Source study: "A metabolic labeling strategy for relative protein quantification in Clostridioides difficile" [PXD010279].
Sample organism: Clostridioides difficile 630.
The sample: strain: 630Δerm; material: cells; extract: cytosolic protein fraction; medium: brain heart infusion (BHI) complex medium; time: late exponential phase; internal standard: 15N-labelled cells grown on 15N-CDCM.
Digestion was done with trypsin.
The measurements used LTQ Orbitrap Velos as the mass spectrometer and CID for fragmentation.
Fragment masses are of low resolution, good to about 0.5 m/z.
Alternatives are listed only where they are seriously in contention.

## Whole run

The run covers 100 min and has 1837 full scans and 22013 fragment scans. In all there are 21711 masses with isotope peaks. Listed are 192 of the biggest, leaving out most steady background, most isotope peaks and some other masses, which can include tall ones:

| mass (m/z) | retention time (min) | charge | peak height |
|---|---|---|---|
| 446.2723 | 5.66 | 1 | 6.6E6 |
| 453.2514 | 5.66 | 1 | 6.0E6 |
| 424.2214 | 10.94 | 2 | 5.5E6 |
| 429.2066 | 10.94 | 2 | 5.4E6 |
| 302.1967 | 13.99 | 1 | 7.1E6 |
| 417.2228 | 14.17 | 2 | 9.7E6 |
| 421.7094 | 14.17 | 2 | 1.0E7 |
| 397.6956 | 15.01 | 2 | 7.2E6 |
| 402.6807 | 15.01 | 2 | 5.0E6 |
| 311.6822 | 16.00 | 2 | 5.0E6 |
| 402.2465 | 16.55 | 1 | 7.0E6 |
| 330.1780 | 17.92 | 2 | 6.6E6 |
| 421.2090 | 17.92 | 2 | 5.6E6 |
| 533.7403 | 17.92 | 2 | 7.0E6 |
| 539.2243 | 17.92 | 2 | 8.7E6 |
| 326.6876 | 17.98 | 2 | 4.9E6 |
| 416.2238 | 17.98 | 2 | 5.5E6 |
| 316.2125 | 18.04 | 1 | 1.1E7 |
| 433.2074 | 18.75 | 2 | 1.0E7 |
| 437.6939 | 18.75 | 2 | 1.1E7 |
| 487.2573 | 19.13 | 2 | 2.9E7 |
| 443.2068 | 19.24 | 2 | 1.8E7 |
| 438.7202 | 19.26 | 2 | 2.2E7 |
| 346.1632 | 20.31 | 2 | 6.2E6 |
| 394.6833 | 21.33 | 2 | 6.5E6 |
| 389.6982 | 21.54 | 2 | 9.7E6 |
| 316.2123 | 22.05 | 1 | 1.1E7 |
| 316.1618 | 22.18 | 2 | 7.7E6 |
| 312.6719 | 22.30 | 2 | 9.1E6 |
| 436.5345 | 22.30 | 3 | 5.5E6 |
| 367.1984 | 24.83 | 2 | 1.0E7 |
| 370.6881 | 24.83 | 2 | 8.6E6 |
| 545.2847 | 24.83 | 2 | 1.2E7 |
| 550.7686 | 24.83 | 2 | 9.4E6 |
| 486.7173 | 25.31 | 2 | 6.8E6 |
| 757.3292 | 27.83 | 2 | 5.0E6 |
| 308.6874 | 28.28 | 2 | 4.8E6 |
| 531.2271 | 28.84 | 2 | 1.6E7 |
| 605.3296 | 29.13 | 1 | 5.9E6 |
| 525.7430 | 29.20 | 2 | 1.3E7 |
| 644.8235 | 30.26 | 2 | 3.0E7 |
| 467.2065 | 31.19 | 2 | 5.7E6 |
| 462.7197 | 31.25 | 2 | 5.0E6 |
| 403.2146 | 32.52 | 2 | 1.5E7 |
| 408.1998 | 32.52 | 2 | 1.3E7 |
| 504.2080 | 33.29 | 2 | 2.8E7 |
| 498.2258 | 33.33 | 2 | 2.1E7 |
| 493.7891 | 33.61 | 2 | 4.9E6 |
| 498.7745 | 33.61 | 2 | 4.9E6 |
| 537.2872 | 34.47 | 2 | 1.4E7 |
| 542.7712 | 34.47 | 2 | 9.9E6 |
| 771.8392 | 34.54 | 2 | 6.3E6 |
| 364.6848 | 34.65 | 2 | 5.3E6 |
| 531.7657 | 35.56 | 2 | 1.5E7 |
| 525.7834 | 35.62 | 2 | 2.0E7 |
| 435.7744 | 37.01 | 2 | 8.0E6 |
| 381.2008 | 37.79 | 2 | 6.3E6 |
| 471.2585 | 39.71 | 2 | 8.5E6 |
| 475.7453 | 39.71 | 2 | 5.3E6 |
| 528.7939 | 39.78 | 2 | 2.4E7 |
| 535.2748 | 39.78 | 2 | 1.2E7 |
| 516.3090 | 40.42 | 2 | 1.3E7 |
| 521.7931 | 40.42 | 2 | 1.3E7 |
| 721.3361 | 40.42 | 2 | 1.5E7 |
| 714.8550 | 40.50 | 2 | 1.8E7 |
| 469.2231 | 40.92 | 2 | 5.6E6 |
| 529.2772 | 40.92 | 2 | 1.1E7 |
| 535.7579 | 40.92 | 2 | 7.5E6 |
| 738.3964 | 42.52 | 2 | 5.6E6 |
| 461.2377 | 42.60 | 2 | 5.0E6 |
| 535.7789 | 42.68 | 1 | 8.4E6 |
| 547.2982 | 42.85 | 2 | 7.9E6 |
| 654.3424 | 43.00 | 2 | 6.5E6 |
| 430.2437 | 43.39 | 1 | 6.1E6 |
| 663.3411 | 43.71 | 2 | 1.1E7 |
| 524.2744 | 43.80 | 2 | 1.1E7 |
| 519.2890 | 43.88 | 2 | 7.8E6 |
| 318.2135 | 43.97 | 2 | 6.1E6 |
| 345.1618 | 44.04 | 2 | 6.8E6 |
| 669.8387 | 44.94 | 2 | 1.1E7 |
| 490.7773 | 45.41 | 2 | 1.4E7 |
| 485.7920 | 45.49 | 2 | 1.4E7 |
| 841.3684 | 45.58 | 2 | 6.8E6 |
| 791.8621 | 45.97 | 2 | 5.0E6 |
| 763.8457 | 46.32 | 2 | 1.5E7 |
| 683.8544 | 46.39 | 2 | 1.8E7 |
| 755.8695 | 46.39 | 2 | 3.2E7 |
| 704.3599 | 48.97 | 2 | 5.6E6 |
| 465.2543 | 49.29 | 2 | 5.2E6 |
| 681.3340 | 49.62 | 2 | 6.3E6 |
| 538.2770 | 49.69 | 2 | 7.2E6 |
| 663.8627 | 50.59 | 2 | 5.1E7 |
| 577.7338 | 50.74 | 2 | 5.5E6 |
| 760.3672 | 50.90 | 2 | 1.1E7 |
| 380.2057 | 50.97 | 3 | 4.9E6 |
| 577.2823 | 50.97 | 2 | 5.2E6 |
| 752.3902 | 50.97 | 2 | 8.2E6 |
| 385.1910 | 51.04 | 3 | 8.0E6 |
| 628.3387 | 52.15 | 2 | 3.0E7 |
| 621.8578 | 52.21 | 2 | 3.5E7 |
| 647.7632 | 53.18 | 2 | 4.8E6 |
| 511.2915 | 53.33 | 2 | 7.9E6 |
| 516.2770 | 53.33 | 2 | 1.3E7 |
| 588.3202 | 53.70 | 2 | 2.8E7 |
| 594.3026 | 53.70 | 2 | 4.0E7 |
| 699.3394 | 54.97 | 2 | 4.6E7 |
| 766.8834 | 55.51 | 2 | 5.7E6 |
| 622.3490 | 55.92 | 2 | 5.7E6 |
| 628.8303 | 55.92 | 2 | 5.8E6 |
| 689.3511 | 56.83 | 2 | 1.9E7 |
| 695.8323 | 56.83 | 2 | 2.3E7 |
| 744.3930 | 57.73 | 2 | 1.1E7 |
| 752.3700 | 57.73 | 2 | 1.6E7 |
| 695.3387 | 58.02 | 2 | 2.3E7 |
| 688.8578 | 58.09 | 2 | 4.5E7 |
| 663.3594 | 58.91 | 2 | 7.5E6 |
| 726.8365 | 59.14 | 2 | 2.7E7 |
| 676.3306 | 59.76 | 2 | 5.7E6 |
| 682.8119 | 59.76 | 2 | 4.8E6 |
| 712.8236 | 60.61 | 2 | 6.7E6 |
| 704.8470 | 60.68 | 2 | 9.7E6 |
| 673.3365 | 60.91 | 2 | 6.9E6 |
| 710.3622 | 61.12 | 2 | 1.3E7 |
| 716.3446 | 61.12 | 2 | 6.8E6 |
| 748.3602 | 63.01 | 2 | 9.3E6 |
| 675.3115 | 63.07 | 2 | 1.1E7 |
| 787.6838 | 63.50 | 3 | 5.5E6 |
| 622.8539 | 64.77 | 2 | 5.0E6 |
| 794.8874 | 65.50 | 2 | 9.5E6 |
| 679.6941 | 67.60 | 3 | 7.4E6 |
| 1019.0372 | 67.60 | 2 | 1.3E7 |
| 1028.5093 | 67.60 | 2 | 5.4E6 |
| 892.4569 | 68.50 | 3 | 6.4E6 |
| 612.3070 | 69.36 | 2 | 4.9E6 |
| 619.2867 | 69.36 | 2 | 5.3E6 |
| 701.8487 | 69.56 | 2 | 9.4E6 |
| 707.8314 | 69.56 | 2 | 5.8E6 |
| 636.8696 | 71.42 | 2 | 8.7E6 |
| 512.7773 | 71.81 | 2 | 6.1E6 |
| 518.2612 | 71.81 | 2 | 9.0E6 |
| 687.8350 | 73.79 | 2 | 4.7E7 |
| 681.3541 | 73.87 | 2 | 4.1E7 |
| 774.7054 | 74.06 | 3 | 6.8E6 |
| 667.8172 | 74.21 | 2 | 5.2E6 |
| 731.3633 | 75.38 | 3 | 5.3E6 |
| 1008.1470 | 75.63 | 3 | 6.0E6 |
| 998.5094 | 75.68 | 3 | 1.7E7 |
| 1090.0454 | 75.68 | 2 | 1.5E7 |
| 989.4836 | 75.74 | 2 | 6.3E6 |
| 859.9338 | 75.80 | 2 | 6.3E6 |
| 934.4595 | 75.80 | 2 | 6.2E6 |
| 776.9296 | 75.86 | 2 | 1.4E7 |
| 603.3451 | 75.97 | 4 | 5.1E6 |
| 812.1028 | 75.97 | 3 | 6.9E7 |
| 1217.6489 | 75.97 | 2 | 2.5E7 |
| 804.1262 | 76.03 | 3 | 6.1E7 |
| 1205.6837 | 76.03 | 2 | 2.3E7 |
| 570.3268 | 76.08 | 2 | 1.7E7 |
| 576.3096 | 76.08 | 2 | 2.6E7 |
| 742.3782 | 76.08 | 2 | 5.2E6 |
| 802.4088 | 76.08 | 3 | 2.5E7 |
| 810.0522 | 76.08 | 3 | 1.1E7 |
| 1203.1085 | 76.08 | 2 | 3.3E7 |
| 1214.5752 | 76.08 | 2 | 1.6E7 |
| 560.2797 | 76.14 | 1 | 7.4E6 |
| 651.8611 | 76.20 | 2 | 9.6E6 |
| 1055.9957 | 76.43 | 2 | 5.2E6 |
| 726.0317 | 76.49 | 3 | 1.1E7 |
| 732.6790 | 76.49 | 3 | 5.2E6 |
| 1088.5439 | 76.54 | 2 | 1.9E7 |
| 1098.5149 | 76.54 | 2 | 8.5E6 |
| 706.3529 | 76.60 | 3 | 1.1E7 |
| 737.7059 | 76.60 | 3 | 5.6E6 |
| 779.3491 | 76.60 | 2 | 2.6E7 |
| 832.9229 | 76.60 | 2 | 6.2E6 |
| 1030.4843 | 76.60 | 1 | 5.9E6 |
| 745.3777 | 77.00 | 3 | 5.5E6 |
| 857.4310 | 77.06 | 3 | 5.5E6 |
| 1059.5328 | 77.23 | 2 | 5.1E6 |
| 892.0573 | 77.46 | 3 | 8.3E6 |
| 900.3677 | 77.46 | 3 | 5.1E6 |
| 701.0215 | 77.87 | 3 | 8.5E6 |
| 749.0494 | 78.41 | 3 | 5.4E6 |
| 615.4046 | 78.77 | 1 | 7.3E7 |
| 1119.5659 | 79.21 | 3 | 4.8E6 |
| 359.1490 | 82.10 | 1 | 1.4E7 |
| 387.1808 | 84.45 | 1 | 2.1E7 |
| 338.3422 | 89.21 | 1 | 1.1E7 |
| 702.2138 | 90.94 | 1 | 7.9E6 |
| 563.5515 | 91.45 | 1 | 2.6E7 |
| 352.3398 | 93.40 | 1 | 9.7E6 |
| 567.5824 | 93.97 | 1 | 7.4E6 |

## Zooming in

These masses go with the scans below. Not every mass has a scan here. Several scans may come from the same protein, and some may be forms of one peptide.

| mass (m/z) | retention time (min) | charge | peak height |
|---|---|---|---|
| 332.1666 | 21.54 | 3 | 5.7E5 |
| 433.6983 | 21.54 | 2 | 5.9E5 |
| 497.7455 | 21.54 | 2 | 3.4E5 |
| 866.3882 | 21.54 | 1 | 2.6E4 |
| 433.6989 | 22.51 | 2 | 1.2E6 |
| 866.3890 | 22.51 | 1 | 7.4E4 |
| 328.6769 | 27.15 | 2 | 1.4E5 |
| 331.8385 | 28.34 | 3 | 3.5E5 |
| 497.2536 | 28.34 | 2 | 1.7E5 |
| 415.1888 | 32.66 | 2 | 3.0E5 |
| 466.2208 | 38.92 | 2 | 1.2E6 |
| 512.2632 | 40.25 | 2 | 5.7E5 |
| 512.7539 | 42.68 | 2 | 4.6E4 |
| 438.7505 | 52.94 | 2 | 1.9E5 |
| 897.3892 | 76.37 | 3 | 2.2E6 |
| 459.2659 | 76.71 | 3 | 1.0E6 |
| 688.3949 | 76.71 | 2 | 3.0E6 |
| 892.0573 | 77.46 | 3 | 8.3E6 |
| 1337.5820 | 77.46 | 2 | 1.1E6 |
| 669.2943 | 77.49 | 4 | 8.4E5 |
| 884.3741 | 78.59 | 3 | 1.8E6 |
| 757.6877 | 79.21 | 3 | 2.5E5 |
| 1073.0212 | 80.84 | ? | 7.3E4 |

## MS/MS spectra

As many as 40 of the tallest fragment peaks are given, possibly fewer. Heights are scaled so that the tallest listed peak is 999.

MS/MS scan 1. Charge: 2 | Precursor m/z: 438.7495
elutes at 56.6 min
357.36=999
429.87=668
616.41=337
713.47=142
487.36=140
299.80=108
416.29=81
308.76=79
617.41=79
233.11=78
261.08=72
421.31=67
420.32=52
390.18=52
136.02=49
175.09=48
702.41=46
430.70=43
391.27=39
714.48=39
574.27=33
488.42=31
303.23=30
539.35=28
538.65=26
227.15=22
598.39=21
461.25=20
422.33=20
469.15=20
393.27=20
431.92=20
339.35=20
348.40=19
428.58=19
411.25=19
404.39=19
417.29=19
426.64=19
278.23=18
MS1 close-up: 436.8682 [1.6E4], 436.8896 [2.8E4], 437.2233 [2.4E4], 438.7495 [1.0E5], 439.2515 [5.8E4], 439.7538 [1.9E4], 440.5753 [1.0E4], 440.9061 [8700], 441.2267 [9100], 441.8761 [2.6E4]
Identified fragments:
  357.36 y(6) 2+
  429.87 precursor-H2O 2+
  616.41 y(5)
  713.47 y(6)
  487.36 y(4)
  299.80 y(5)-H2O 2+
  416.29 y(3)
  308.76 y(5) 2+
  617.41 y(5) 13C
  233.11 a(2)
  261.08 b(2)
  390.18 b(3)
  175.09 y(1)
  702.41 b(6)
  714.48 y(6) 13C
  574.27 b(5)
  488.42 y(4) 13C
  303.23 y(2)
  598.39 y(5)-H2O
  461.25 b(4)
  417.29 y(3) 13C
Suggested sequence: YPEALKR
Probability: 99%
Protein: Aldehyde-alcohol dehydrogenase (adhE_1, A0AB74Q8D4)

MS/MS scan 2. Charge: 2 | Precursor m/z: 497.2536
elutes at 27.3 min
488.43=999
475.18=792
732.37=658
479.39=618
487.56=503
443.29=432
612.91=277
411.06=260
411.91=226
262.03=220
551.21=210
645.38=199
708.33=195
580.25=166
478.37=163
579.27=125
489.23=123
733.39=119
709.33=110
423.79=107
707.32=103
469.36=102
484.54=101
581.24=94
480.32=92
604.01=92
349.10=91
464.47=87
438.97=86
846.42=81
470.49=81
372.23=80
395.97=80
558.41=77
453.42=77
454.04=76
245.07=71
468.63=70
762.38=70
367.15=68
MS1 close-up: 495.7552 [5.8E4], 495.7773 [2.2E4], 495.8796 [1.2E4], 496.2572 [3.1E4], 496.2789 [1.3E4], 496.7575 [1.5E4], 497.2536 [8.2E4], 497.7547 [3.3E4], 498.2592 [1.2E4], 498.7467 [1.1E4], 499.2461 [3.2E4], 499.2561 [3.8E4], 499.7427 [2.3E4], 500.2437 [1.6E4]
Identified fragments:
  488.43 precursor-H2O 2+
  732.37 y(7)
  443.29 y(4)
  262.03 b(2)
  551.21 b(5)
  645.38 y(6)
  733.39 y(7) 13C
  423.79 y(8) 2+
  349.10 b(3)
  846.42 y(8)
  372.23 y(3)
  558.41 y(5)
  245.07 b(2)-NH3
  367.15 y(7) 2+
Suggested sequence: FNSSDAPKK
Probability: 99%
Protein: Aldehyde-alcohol dehydrogenase (adhE_1, A0AB74Q8D4)

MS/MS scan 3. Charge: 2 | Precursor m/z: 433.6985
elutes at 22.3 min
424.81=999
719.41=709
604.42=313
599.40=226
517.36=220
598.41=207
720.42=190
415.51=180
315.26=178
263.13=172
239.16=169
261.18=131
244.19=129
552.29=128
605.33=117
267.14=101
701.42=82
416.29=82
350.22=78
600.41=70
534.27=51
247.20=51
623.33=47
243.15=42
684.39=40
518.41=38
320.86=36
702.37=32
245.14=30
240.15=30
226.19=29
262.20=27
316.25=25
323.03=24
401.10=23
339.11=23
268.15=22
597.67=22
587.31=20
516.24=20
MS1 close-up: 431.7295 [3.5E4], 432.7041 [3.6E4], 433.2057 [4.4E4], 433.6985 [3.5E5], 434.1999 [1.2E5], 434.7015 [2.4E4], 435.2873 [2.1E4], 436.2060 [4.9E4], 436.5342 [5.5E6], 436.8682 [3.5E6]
Identified fragments:
  424.81 precursor-H2O 2+
  719.41 y(7)
  604.42 y(6)
  517.36 y(5)
  720.42 b(7)
  315.26 y(3)
  263.13 b(2)
  244.19 y(2)
  552.29 b(5)
  701.42 y(7)-H2O
  350.22 b(3)
  534.27 b(5)-H2O
  623.33 b(6)
  518.41 y(5) 13C
  226.19 y(2)-H2O
  587.31 y(6)-NH3
Suggested sequence: FN(+0.98)SSDAPK
Probability: 99%
Protein: Aldehyde-alcohol dehydrogenase (adhE_1, A0AB74Q8D4)

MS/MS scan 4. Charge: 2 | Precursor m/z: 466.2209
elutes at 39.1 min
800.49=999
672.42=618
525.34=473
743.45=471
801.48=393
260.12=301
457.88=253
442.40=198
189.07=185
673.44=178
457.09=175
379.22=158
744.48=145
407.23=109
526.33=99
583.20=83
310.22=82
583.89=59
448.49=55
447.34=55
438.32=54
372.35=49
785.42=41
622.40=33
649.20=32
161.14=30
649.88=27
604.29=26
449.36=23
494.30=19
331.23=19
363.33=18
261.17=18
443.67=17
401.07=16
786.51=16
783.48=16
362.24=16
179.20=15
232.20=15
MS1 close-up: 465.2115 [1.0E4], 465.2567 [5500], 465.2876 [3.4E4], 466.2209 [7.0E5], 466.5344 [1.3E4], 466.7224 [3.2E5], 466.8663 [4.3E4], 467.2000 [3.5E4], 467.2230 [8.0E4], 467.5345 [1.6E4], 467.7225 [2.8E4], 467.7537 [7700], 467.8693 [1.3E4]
Identified fragments:
  800.49 y(7)
  672.42 y(5)
  525.34 y(4)
  743.45 y(6)
  801.48 y(7) 13C
  260.12 b(3)
  189.07 b(2)
  673.44 y(5) 13C
  457.09 precursor-H2O 2+
  379.22 a(4)
  744.48 y(6) 13C
  407.23 b(4)
  526.33 y(4) 13C
  310.22 y(2)
  438.32 y(3)
  372.35 y(6) 2+
  785.42 b(7)
  622.40 b(6)
  161.14 a(2)
  604.29 b(6)-H2O
  494.30 b(5)
  786.51 b(7) 13C
  232.20 a(3)
Suggested sequence: MGAFSQYK
Probability: 99%
Protein: Aldehyde-alcohol dehydrogenase (adhE_1, A0AB74Q8D4)

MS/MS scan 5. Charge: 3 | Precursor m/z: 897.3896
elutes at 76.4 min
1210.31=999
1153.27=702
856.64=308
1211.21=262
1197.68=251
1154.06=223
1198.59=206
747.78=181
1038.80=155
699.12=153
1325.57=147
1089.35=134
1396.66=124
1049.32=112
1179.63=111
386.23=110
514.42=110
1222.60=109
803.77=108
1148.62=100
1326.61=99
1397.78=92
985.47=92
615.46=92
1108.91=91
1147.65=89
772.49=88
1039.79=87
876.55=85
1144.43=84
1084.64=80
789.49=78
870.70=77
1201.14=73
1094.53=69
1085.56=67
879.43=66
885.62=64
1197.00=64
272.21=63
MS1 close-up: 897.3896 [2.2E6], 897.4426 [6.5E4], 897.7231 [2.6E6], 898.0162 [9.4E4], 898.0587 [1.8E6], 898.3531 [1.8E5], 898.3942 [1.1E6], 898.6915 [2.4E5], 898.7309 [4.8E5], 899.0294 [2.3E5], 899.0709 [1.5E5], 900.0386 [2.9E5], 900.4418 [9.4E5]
Identified fragments:
  1210.31 b(21) 2+
  1153.27 b(20) 2+
  1197.68 b(10)
  747.78 y(13) 2+
  1038.80 b(17) 2+
  699.12 b(12) 2+
  1325.57 b(11)
  1089.35 b(18) 2+ or y(19)-NH3 2+
  1396.66 b(12)
  1179.63 b(10)-H2O
  386.23 y(3)
  514.42 y(5)
  803.77 y(14) 2+
  1326.61 b(11) 13C
  1397.78 b(12) 13C
  985.47 b(8)
  615.46 y(6)
  1147.65 y(10)
  772.49 b(13) 2+ or y(7)-NH3
  1084.64 b(9)
  789.49 y(7)
  1201.14 b(21)-H2O 2+
  1085.56 b(9) 13C
  272.21 y(2)
Suggested sequence: FM(+15.99)DSIDEMVIQAFDDQC(+71.04)TGANPR
Probability: 75%
Not ruled out: FMDSIDEM(+15.99)VIQAFDDQC(+71.04)TGANPR 25%
The fragments leave the site open.
Protein: Aldehyde-alcohol dehydrogenase (adhE_1, A0AB74Q8D4)

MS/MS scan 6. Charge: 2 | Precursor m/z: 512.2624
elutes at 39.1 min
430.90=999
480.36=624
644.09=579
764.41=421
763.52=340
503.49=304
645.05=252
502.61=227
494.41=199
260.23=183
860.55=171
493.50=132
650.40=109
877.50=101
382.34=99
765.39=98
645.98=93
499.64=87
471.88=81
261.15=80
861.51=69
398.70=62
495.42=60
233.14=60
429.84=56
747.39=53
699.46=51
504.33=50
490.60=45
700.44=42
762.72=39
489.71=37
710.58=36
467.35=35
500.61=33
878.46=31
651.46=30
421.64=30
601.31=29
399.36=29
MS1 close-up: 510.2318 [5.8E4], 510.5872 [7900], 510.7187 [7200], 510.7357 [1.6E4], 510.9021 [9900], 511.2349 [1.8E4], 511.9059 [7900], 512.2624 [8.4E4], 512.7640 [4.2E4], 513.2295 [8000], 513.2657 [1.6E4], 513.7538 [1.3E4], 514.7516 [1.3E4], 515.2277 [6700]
Identified fragments:
  430.90 y(7) 2+
  764.41 b(6)
  763.52 y(6)
  260.23 y(2)
  860.55 y(7)
  650.40 y(5)
  877.50 b(7)
  382.34 y(6) 2+
  765.39 b(6) 13C
  861.51 y(7) 13C
  233.14 a(2)
  747.39 b(6)-NH3
  878.46 b(7) 13C
  651.46 y(5) 13C
Suggested sequence: YPLM(+15.99)NEIK
Probability: 99%
Protein: Aldehyde-alcohol dehydrogenase (adhE_1, A0AB74Q8D4)

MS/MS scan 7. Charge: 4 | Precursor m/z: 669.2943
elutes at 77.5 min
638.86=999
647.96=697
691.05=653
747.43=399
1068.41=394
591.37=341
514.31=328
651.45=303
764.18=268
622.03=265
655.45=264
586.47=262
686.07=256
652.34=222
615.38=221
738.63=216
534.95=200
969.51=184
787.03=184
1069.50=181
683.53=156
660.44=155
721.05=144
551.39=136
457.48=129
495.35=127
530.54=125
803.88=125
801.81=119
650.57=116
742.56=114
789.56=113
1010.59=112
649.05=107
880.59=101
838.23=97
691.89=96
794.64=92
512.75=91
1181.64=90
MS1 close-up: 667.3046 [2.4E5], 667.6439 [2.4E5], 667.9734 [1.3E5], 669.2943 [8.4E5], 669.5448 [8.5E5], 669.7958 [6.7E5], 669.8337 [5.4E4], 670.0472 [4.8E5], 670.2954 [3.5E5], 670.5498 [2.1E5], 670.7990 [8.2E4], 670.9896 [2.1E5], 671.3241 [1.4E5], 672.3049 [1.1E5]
Identified fragments:
  638.86 y(11)-H2O 2+
  647.96 y(11) 2+
  691.05 b(12) 2+
  747.43 y(13) 2+
  1068.41 b(9)
  591.37 b(10) 2+
  514.31 y(5)
  655.45 b(11) 2+
  615.38 y(6)
  969.51 b(8)
  1069.50 b(9) 13C
  683.53 y(12) 2+
  457.48 y(4)
  803.88 y(14) 2+
  789.56 y(7)
  838.23 b(7)
  1181.64 b(10)
Suggested sequence: FMDSIDEMVIQAFDDQC(+71.04)TGANPR
Probability: 90%
Protein: Aldehyde-alcohol dehydrogenase (adhE_1, A0AB74Q8D4)

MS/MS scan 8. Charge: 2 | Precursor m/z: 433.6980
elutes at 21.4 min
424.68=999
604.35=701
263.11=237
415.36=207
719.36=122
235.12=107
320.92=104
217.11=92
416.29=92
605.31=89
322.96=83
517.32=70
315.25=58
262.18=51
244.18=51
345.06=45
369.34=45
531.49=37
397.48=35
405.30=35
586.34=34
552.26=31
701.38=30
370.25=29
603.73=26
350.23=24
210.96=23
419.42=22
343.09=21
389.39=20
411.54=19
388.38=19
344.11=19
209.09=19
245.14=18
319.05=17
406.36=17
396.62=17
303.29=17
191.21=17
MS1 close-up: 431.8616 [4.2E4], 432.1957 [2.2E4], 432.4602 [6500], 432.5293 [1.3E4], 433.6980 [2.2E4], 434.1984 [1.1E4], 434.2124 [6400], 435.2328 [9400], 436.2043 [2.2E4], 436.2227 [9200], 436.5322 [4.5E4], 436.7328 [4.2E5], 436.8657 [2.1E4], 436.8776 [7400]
Same precursor as scan 3. Recurring here: that scan's b(2), b(3), b(5), y(2), y(3), y(5), y(6) and y(7).
Identified fragments:
  424.68 precursor-H2O 2+
  604.35 y(6)
  263.11 b(2)
  719.36 y(7)
  235.12 a(2)
  517.32 y(5)
  315.25 y(3)
  244.18 y(2)
  586.34 y(6)-H2O
  552.26 b(5)
  701.38 y(7)-H2O
  350.23 b(3)
Suggested sequence: FN(+0.98)SSDAPK
Probability: 99%
Protein: Aldehyde-alcohol dehydrogenase (adhE_1, A0AB74Q8D4)

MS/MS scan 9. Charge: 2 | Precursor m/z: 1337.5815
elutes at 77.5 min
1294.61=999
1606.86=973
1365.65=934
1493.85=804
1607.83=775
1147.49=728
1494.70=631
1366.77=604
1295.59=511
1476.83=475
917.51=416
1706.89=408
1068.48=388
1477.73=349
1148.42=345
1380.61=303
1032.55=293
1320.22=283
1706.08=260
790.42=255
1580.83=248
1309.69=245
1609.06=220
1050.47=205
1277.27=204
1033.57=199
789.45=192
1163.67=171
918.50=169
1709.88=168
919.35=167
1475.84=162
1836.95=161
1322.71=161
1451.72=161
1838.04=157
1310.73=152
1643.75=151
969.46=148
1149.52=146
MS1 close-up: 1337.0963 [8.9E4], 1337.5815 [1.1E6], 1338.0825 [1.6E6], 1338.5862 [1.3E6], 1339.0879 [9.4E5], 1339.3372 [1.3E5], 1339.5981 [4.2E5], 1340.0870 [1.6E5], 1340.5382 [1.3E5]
Same neutral mass as scan 7, in a different charge state and at about the same time. Recurring here: that scan's b(8), b(9) and y(7).
Identified fragments:
  1294.61 y(11)
  1606.86 y(14)
  1365.65 y(12)
  1493.85 y(13)
  1607.83 y(14) 13C
  1147.49 y(10)
  1494.70 y(13) 13C
  1366.77 y(12) 13C
  1295.59 y(11) 13C
  917.51 y(8)
  1068.48 b(9)
  1148.42 y(10) 13C
  1380.61 b(12)
  1032.55 y(9)
  1309.69 b(11)
  1050.47 b(9)-H2O
  1033.57 y(9) 13C
  789.45 y(7)
  1163.67 b(10)-H2O
  918.50 y(8) 13C
  1836.95 y(16)
  1838.04 y(16) 13C
  1310.73 b(11) 13C
  969.46 b(8)
Suggested sequence: FMDSIDEMVIQAFDDQC(+71.04)TGANPR
Probability: 90%
Protein: Aldehyde-alcohol dehydrogenase (adhE_1, A0AB74Q8D4)

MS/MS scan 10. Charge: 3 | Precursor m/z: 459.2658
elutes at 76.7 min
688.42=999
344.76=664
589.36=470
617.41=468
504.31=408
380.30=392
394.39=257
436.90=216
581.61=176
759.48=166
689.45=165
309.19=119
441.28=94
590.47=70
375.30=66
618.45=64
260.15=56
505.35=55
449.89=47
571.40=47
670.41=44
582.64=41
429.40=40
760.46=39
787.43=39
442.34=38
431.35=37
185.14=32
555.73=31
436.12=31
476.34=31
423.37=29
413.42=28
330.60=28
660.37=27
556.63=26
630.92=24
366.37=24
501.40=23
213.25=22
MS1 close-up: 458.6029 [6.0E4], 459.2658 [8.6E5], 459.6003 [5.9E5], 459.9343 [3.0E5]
Identified fragments:
  688.42 y(6) or b(6)
  344.76 y(6) 2+ or b(6) 2+
  589.36 b(5)
  617.41 y(5)
  504.31 y(4)
  380.30 b(7) 2+
  394.39 y(7) 2+
  436.90 b(8) 2+
  759.48 b(7)
  309.19 y(5) 2+
  590.47 b(5) 13C
  375.30 y(3)
  618.45 y(5) 13C
  260.15 y(2)
  505.35 y(4) 13C
  571.40 b(5)-H2O
  760.46 b(7) 13C
  787.43 y(7)
  476.34 b(4)
  501.40 b(9) 2+
Suggested sequence: FQSLLVAIEDLK
Probability: 99%
Protein: Aldehyde-alcohol dehydrogenase (adhE_1, A0AB74Q8D4)

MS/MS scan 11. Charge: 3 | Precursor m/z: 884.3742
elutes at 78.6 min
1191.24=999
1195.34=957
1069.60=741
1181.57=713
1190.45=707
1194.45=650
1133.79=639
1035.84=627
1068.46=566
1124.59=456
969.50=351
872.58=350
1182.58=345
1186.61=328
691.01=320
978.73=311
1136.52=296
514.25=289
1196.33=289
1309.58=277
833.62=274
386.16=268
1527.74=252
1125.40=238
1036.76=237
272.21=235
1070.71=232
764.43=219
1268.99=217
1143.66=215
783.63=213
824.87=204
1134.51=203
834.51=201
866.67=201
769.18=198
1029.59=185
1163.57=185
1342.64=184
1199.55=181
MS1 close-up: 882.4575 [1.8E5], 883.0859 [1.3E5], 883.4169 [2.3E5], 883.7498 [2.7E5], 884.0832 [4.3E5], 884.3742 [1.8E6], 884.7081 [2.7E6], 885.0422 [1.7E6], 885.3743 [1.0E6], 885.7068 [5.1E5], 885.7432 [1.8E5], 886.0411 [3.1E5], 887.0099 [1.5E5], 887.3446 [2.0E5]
Identified fragments:
  1069.60 b(18) 2+
  1181.57 b(10)
  1190.45 b(21) 2+
  1133.79 b(20) 2+
  1068.46 b(9)
  1124.59 y(10) or b(20)-H2O 2+
  969.50 b(8)
  1182.58 b(10) 13C
  691.01 b(12) 2+
  514.25 y(5)
  1309.58 b(11)
  386.16 y(3)
  1527.74 b(13)
  272.21 y(2)
  764.43 b(13) 2+
  1029.59 y(18) 2+
  1163.57 b(10)-H2O
  1342.64 y(12)
Suggested sequence: FMDSIDEMVIQAFDDQC(+47.98)TGANPR
Probability: 35%
Protein: Aldehyde-alcohol dehydrogenase (adhE_1, A0AB74Q8D4), if the peptide is right

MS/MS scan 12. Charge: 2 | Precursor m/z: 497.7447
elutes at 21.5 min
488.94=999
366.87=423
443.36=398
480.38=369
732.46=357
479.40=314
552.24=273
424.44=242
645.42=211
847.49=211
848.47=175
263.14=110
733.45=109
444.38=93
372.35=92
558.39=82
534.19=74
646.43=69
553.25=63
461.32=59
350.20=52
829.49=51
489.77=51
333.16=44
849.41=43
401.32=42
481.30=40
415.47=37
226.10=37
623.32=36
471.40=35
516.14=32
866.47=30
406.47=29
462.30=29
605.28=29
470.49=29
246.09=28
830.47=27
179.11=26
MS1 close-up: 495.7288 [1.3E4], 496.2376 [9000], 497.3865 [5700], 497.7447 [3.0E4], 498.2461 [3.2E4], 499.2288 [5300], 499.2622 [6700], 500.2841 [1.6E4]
Compared with scan 2, the neutral mass is about 0.98 Da heavier. Shared peaks include scan 2's y(3), y(4), y(5), y(6), y(7) and y(7) 2+.
Identified fragments:
  488.94 precursor-H2O 2+
  366.87 y(7) 2+
  443.36 y(4)
  732.46 y(7)
  552.24 b(5)
  424.44 y(8) 2+
  645.42 y(6)
  847.49 y(8)
  848.47 b(8)
  263.14 b(2)
  733.45 y(7) 13C
  444.38 y(4) 13C
  372.35 y(3)
  558.39 y(5)
  534.19 b(5)-H2O
  646.43 y(6) 13C
  553.25 b(5) 13C
  350.20 b(3)
  829.49 y(8)-H2O
  333.16 b(3)-NH3
  849.41 b(8) 13C
  623.32 b(6)
  605.28 b(6)-H2O
  246.09 b(2)-NH3
Suggested sequence: FN(+0.98)SSDAPKK
Probability: 99%
Protein: Aldehyde-alcohol dehydrogenase (adhE_1, A0AB74Q8D4)

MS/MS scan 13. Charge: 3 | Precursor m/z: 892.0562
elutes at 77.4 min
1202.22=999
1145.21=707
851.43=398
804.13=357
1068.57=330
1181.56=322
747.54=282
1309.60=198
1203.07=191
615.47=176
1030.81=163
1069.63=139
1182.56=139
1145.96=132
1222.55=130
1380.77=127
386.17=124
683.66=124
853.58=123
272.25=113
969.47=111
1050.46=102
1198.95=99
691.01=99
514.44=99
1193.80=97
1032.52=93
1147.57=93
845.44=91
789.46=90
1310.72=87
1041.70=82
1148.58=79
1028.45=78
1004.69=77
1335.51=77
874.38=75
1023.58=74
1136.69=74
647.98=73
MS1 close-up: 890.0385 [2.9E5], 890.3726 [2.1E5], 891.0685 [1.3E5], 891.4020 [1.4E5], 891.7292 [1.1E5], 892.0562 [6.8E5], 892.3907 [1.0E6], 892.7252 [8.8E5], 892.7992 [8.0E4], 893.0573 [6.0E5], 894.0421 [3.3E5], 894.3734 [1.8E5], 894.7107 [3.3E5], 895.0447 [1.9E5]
Same neutral mass as scan 7, at another charge and at about the same time. Shared peaks include scan 7's b(12) 2+, y(5), y(6), y(7), y(11) 2+, y(12) 2+, y(13) 2+ and y(14) 2+.
Identified fragments:
  1202.22 b(21) 2+
  1145.21 b(20) 2+
  804.13 y(14) 2+
  1068.57 b(9)
  1181.56 b(10)
  747.54 y(13) 2+
  1309.60 b(11)
  615.47 y(6)
  1030.81 b(17) 2+
  1069.63 b(9) 13C
  1182.56 b(10) 13C
  1380.77 b(12)
  386.17 y(3)
  683.66 y(12) 2+
  853.58 y(15) 2+
  272.25 y(2)
  969.47 b(8)
  1050.46 b(9)-H2O
  1198.95 y(21) 2+
  691.01 b(12) 2+
  514.44 y(5)
  1032.52 y(9)
  1147.57 y(10)
  789.46 y(7)
  1310.72 b(11) 13C
  1148.58 y(10) 13C
  647.98 y(11) 2+
Suggested sequence: FMDSIDEMVIQAFDDQC(+71.04)TGANPR
Probability: 99%
Protein: Aldehyde-alcohol dehydrogenase (adhE_1, A0AB74Q8D4)

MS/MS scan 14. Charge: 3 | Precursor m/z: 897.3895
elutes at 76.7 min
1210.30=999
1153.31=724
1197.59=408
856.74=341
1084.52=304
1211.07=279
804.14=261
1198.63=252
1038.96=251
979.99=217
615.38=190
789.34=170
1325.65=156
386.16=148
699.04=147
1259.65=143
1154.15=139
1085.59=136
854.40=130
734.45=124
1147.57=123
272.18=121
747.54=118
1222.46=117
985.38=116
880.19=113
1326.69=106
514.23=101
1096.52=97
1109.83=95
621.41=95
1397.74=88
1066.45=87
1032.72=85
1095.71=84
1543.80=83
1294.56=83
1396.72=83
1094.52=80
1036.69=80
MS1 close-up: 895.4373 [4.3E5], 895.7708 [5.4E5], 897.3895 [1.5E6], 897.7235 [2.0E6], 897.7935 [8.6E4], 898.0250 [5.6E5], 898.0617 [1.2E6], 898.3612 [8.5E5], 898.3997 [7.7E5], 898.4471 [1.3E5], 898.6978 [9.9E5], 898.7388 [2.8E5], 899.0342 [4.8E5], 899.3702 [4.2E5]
Relative to scan 9, the neutral mass is about 16.00 Da heavier. Shared peaks include scan 9's y(7), y(10) and y(11). Shifted by that mass: that scan's b(8) to 985.38, b(9) to 1084.52, b(11) to 1325.65, b(12) to 1396.72.
Identified fragments:
  1210.30 b(21) 2+
  1153.31 b(20) 2+
  1197.59 b(10)
  1084.52 b(9)
  804.14 y(14) 2+
  615.38 y(6)
  789.34 y(7)
  1325.65 b(11)
  386.16 y(3)
  699.04 b(12) 2+
  1085.59 b(9) 13C
  854.40 b(7)
  1147.57 y(10)
  272.18 y(2)
  747.54 y(13) 2+
  985.38 b(8)
  1326.69 b(11) 13C
  514.23 y(5)
  1397.74 b(12) 13C
  1066.45 b(9)-H2O
  1543.80 b(13)
  1294.56 y(11)
  1396.72 b(12)
Suggested sequence: FM(+15.99)DSIDEMVIQAFDDQC(+71.04)TGANPR
Probability: 95%
Protein: Aldehyde-alcohol dehydrogenase (adhE_1, A0AB74Q8D4)

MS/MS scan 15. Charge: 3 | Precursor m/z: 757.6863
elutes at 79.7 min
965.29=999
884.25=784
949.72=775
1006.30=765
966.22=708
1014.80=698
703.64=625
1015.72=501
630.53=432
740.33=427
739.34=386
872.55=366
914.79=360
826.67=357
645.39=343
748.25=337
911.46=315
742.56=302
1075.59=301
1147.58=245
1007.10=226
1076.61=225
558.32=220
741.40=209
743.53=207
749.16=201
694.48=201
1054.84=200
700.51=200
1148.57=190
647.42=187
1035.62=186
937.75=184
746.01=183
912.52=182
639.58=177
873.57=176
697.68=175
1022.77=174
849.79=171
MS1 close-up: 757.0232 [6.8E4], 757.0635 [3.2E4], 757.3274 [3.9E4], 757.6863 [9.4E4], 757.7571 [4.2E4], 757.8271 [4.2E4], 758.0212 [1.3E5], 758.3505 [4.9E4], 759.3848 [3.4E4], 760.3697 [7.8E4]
Identified fragments:
  884.25 y(14) 2+
  949.72 y(15) 2+
  1006.30 y(16) 2+
  703.64 y(17) 3+
  872.55 y(7)
  826.67 y(13) 2+
  645.39 y(5)
  558.32 y(4)
  1054.84 y(17) 2+
  700.51 b(11) 2+
  1035.62 y(8)
  873.57 y(7) 13C
Suggested sequence: YPLMN(+0.98)EIKDMYLNSYYGR
Probability: 85%
Protein: Aldehyde-alcohol dehydrogenase (adhE_1, A0AB74Q8D4)

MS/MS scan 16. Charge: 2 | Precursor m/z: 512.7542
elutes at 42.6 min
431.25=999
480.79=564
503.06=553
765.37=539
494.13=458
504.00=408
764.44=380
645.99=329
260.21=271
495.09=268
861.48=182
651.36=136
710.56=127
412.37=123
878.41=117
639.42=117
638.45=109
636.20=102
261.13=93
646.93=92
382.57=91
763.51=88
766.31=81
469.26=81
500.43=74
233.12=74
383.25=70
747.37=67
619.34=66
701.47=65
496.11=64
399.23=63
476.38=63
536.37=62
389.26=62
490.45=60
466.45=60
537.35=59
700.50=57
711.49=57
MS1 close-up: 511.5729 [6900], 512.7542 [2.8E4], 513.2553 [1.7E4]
Relative to scan 6, this peptide measures about 0.98 Da heavier. Shared peaks include that scan's y(2), y(6) 2+ and y(7) 2+.
Identified fragments:
  431.25 y(7) 2+
  765.37 b(6)
  764.44 y(6)
  260.21 y(2)
  861.48 y(7)
  651.36 y(5)
  878.41 b(7)
  636.20 b(5)
  261.13 b(2)
  382.57 y(6) 2+
  766.31 b(6) 13C
  233.12 a(2)
  619.34 b(5)-NH3
  389.26 y(3)
Suggested sequence: YPLM(+15.99)N(+0.98)EIK
Probability: 99%
Protein: Aldehyde-alcohol dehydrogenase (adhE_1, A0AB74Q8D4)

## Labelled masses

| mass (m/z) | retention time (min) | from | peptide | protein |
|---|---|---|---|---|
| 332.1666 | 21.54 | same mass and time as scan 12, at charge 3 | FN(+0.98)SSDAPKK | Aldehyde-alcohol dehydrogenase (A0AB74Q8D4) |
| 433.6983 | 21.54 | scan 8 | FN(+0.98)SSDAPK | Aldehyde-alcohol dehydrogenase (A0AB74Q8D4) |
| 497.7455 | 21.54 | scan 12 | FN(+0.98)SSDAPKK | Aldehyde-alcohol dehydrogenase (A0AB74Q8D4) |
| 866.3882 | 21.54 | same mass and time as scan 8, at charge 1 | FN(+0.98)SSDAPK | Aldehyde-alcohol dehydrogenase (A0AB74Q8D4) |
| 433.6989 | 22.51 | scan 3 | FN(+0.98)SSDAPK | Aldehyde-alcohol dehydrogenase (A0AB74Q8D4) |
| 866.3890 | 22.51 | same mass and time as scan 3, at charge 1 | FN(+0.98)SSDAPK | Aldehyde-alcohol dehydrogenase (A0AB74Q8D4) |
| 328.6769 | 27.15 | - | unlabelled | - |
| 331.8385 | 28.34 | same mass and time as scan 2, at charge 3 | FNSSDAPKK | Aldehyde-alcohol dehydrogenase (A0AB74Q8D4) |
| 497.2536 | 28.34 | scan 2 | FNSSDAPKK | Aldehyde-alcohol dehydrogenase (A0AB74Q8D4) |
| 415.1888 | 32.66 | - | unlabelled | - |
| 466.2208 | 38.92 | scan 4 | MGAFSQYK | Aldehyde-alcohol dehydrogenase (A0AB74Q8D4) |
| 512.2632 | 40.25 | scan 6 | YPLM(+15.99)NEIK | Aldehyde-alcohol dehydrogenase (A0AB74Q8D4) |
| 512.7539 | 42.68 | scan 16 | YPLM(+15.99)N(+0.98)EIK | Aldehyde-alcohol dehydrogenase (A0AB74Q8D4) |
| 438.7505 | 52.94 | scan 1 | YPEALKR | Aldehyde-alcohol dehydrogenase (A0AB74Q8D4) |
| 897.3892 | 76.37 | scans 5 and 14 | FM(+15.99)DSIDEMVIQAFDDQC(+71.04)TGANPR | Aldehyde-alcohol dehydrogenase (A0AB74Q8D4) |
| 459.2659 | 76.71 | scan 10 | FQSLLVAIEDLK | Aldehyde-alcohol dehydrogenase (A0AB74Q8D4) |
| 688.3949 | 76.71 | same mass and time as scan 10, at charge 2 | FQSLLVAIEDLK | Aldehyde-alcohol dehydrogenase (A0AB74Q8D4) |
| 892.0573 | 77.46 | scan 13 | FMDSIDEMVIQAFDDQC(+71.04)TGANPR | Aldehyde-alcohol dehydrogenase (A0AB74Q8D4) |
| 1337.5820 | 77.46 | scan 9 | FMDSIDEMVIQAFDDQC(+71.04)TGANPR | Aldehyde-alcohol dehydrogenase (A0AB74Q8D4) |
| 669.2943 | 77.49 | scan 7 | FMDSIDEMVIQAFDDQC(+71.04)TGANPR | Aldehyde-alcohol dehydrogenase (A0AB74Q8D4) |
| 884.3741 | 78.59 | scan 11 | FMDSIDEMVIQAFDDQC(+47.98)TGANPR (only a guess) | Aldehyde-alcohol dehydrogenase (A0AB74Q8D4), if the peptide is right |
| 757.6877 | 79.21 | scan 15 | YPLMN(+0.98)EIKDMYLNSYYGR | Aldehyde-alcohol dehydrogenase (A0AB74Q8D4) |
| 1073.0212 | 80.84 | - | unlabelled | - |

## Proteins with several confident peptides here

- Scans 1, 2, 3, 4, 5, 6, 7, 8, 9, 10, 12, 13, 14, 15 and 16: 8 peptides of Aldehyde-alcohol dehydrogenase (adhE_1, A0AB74Q8D4). These scans cover residues 772-795, 814-825 and 844-884 of its 884 residues. Scan 11 may belong here too.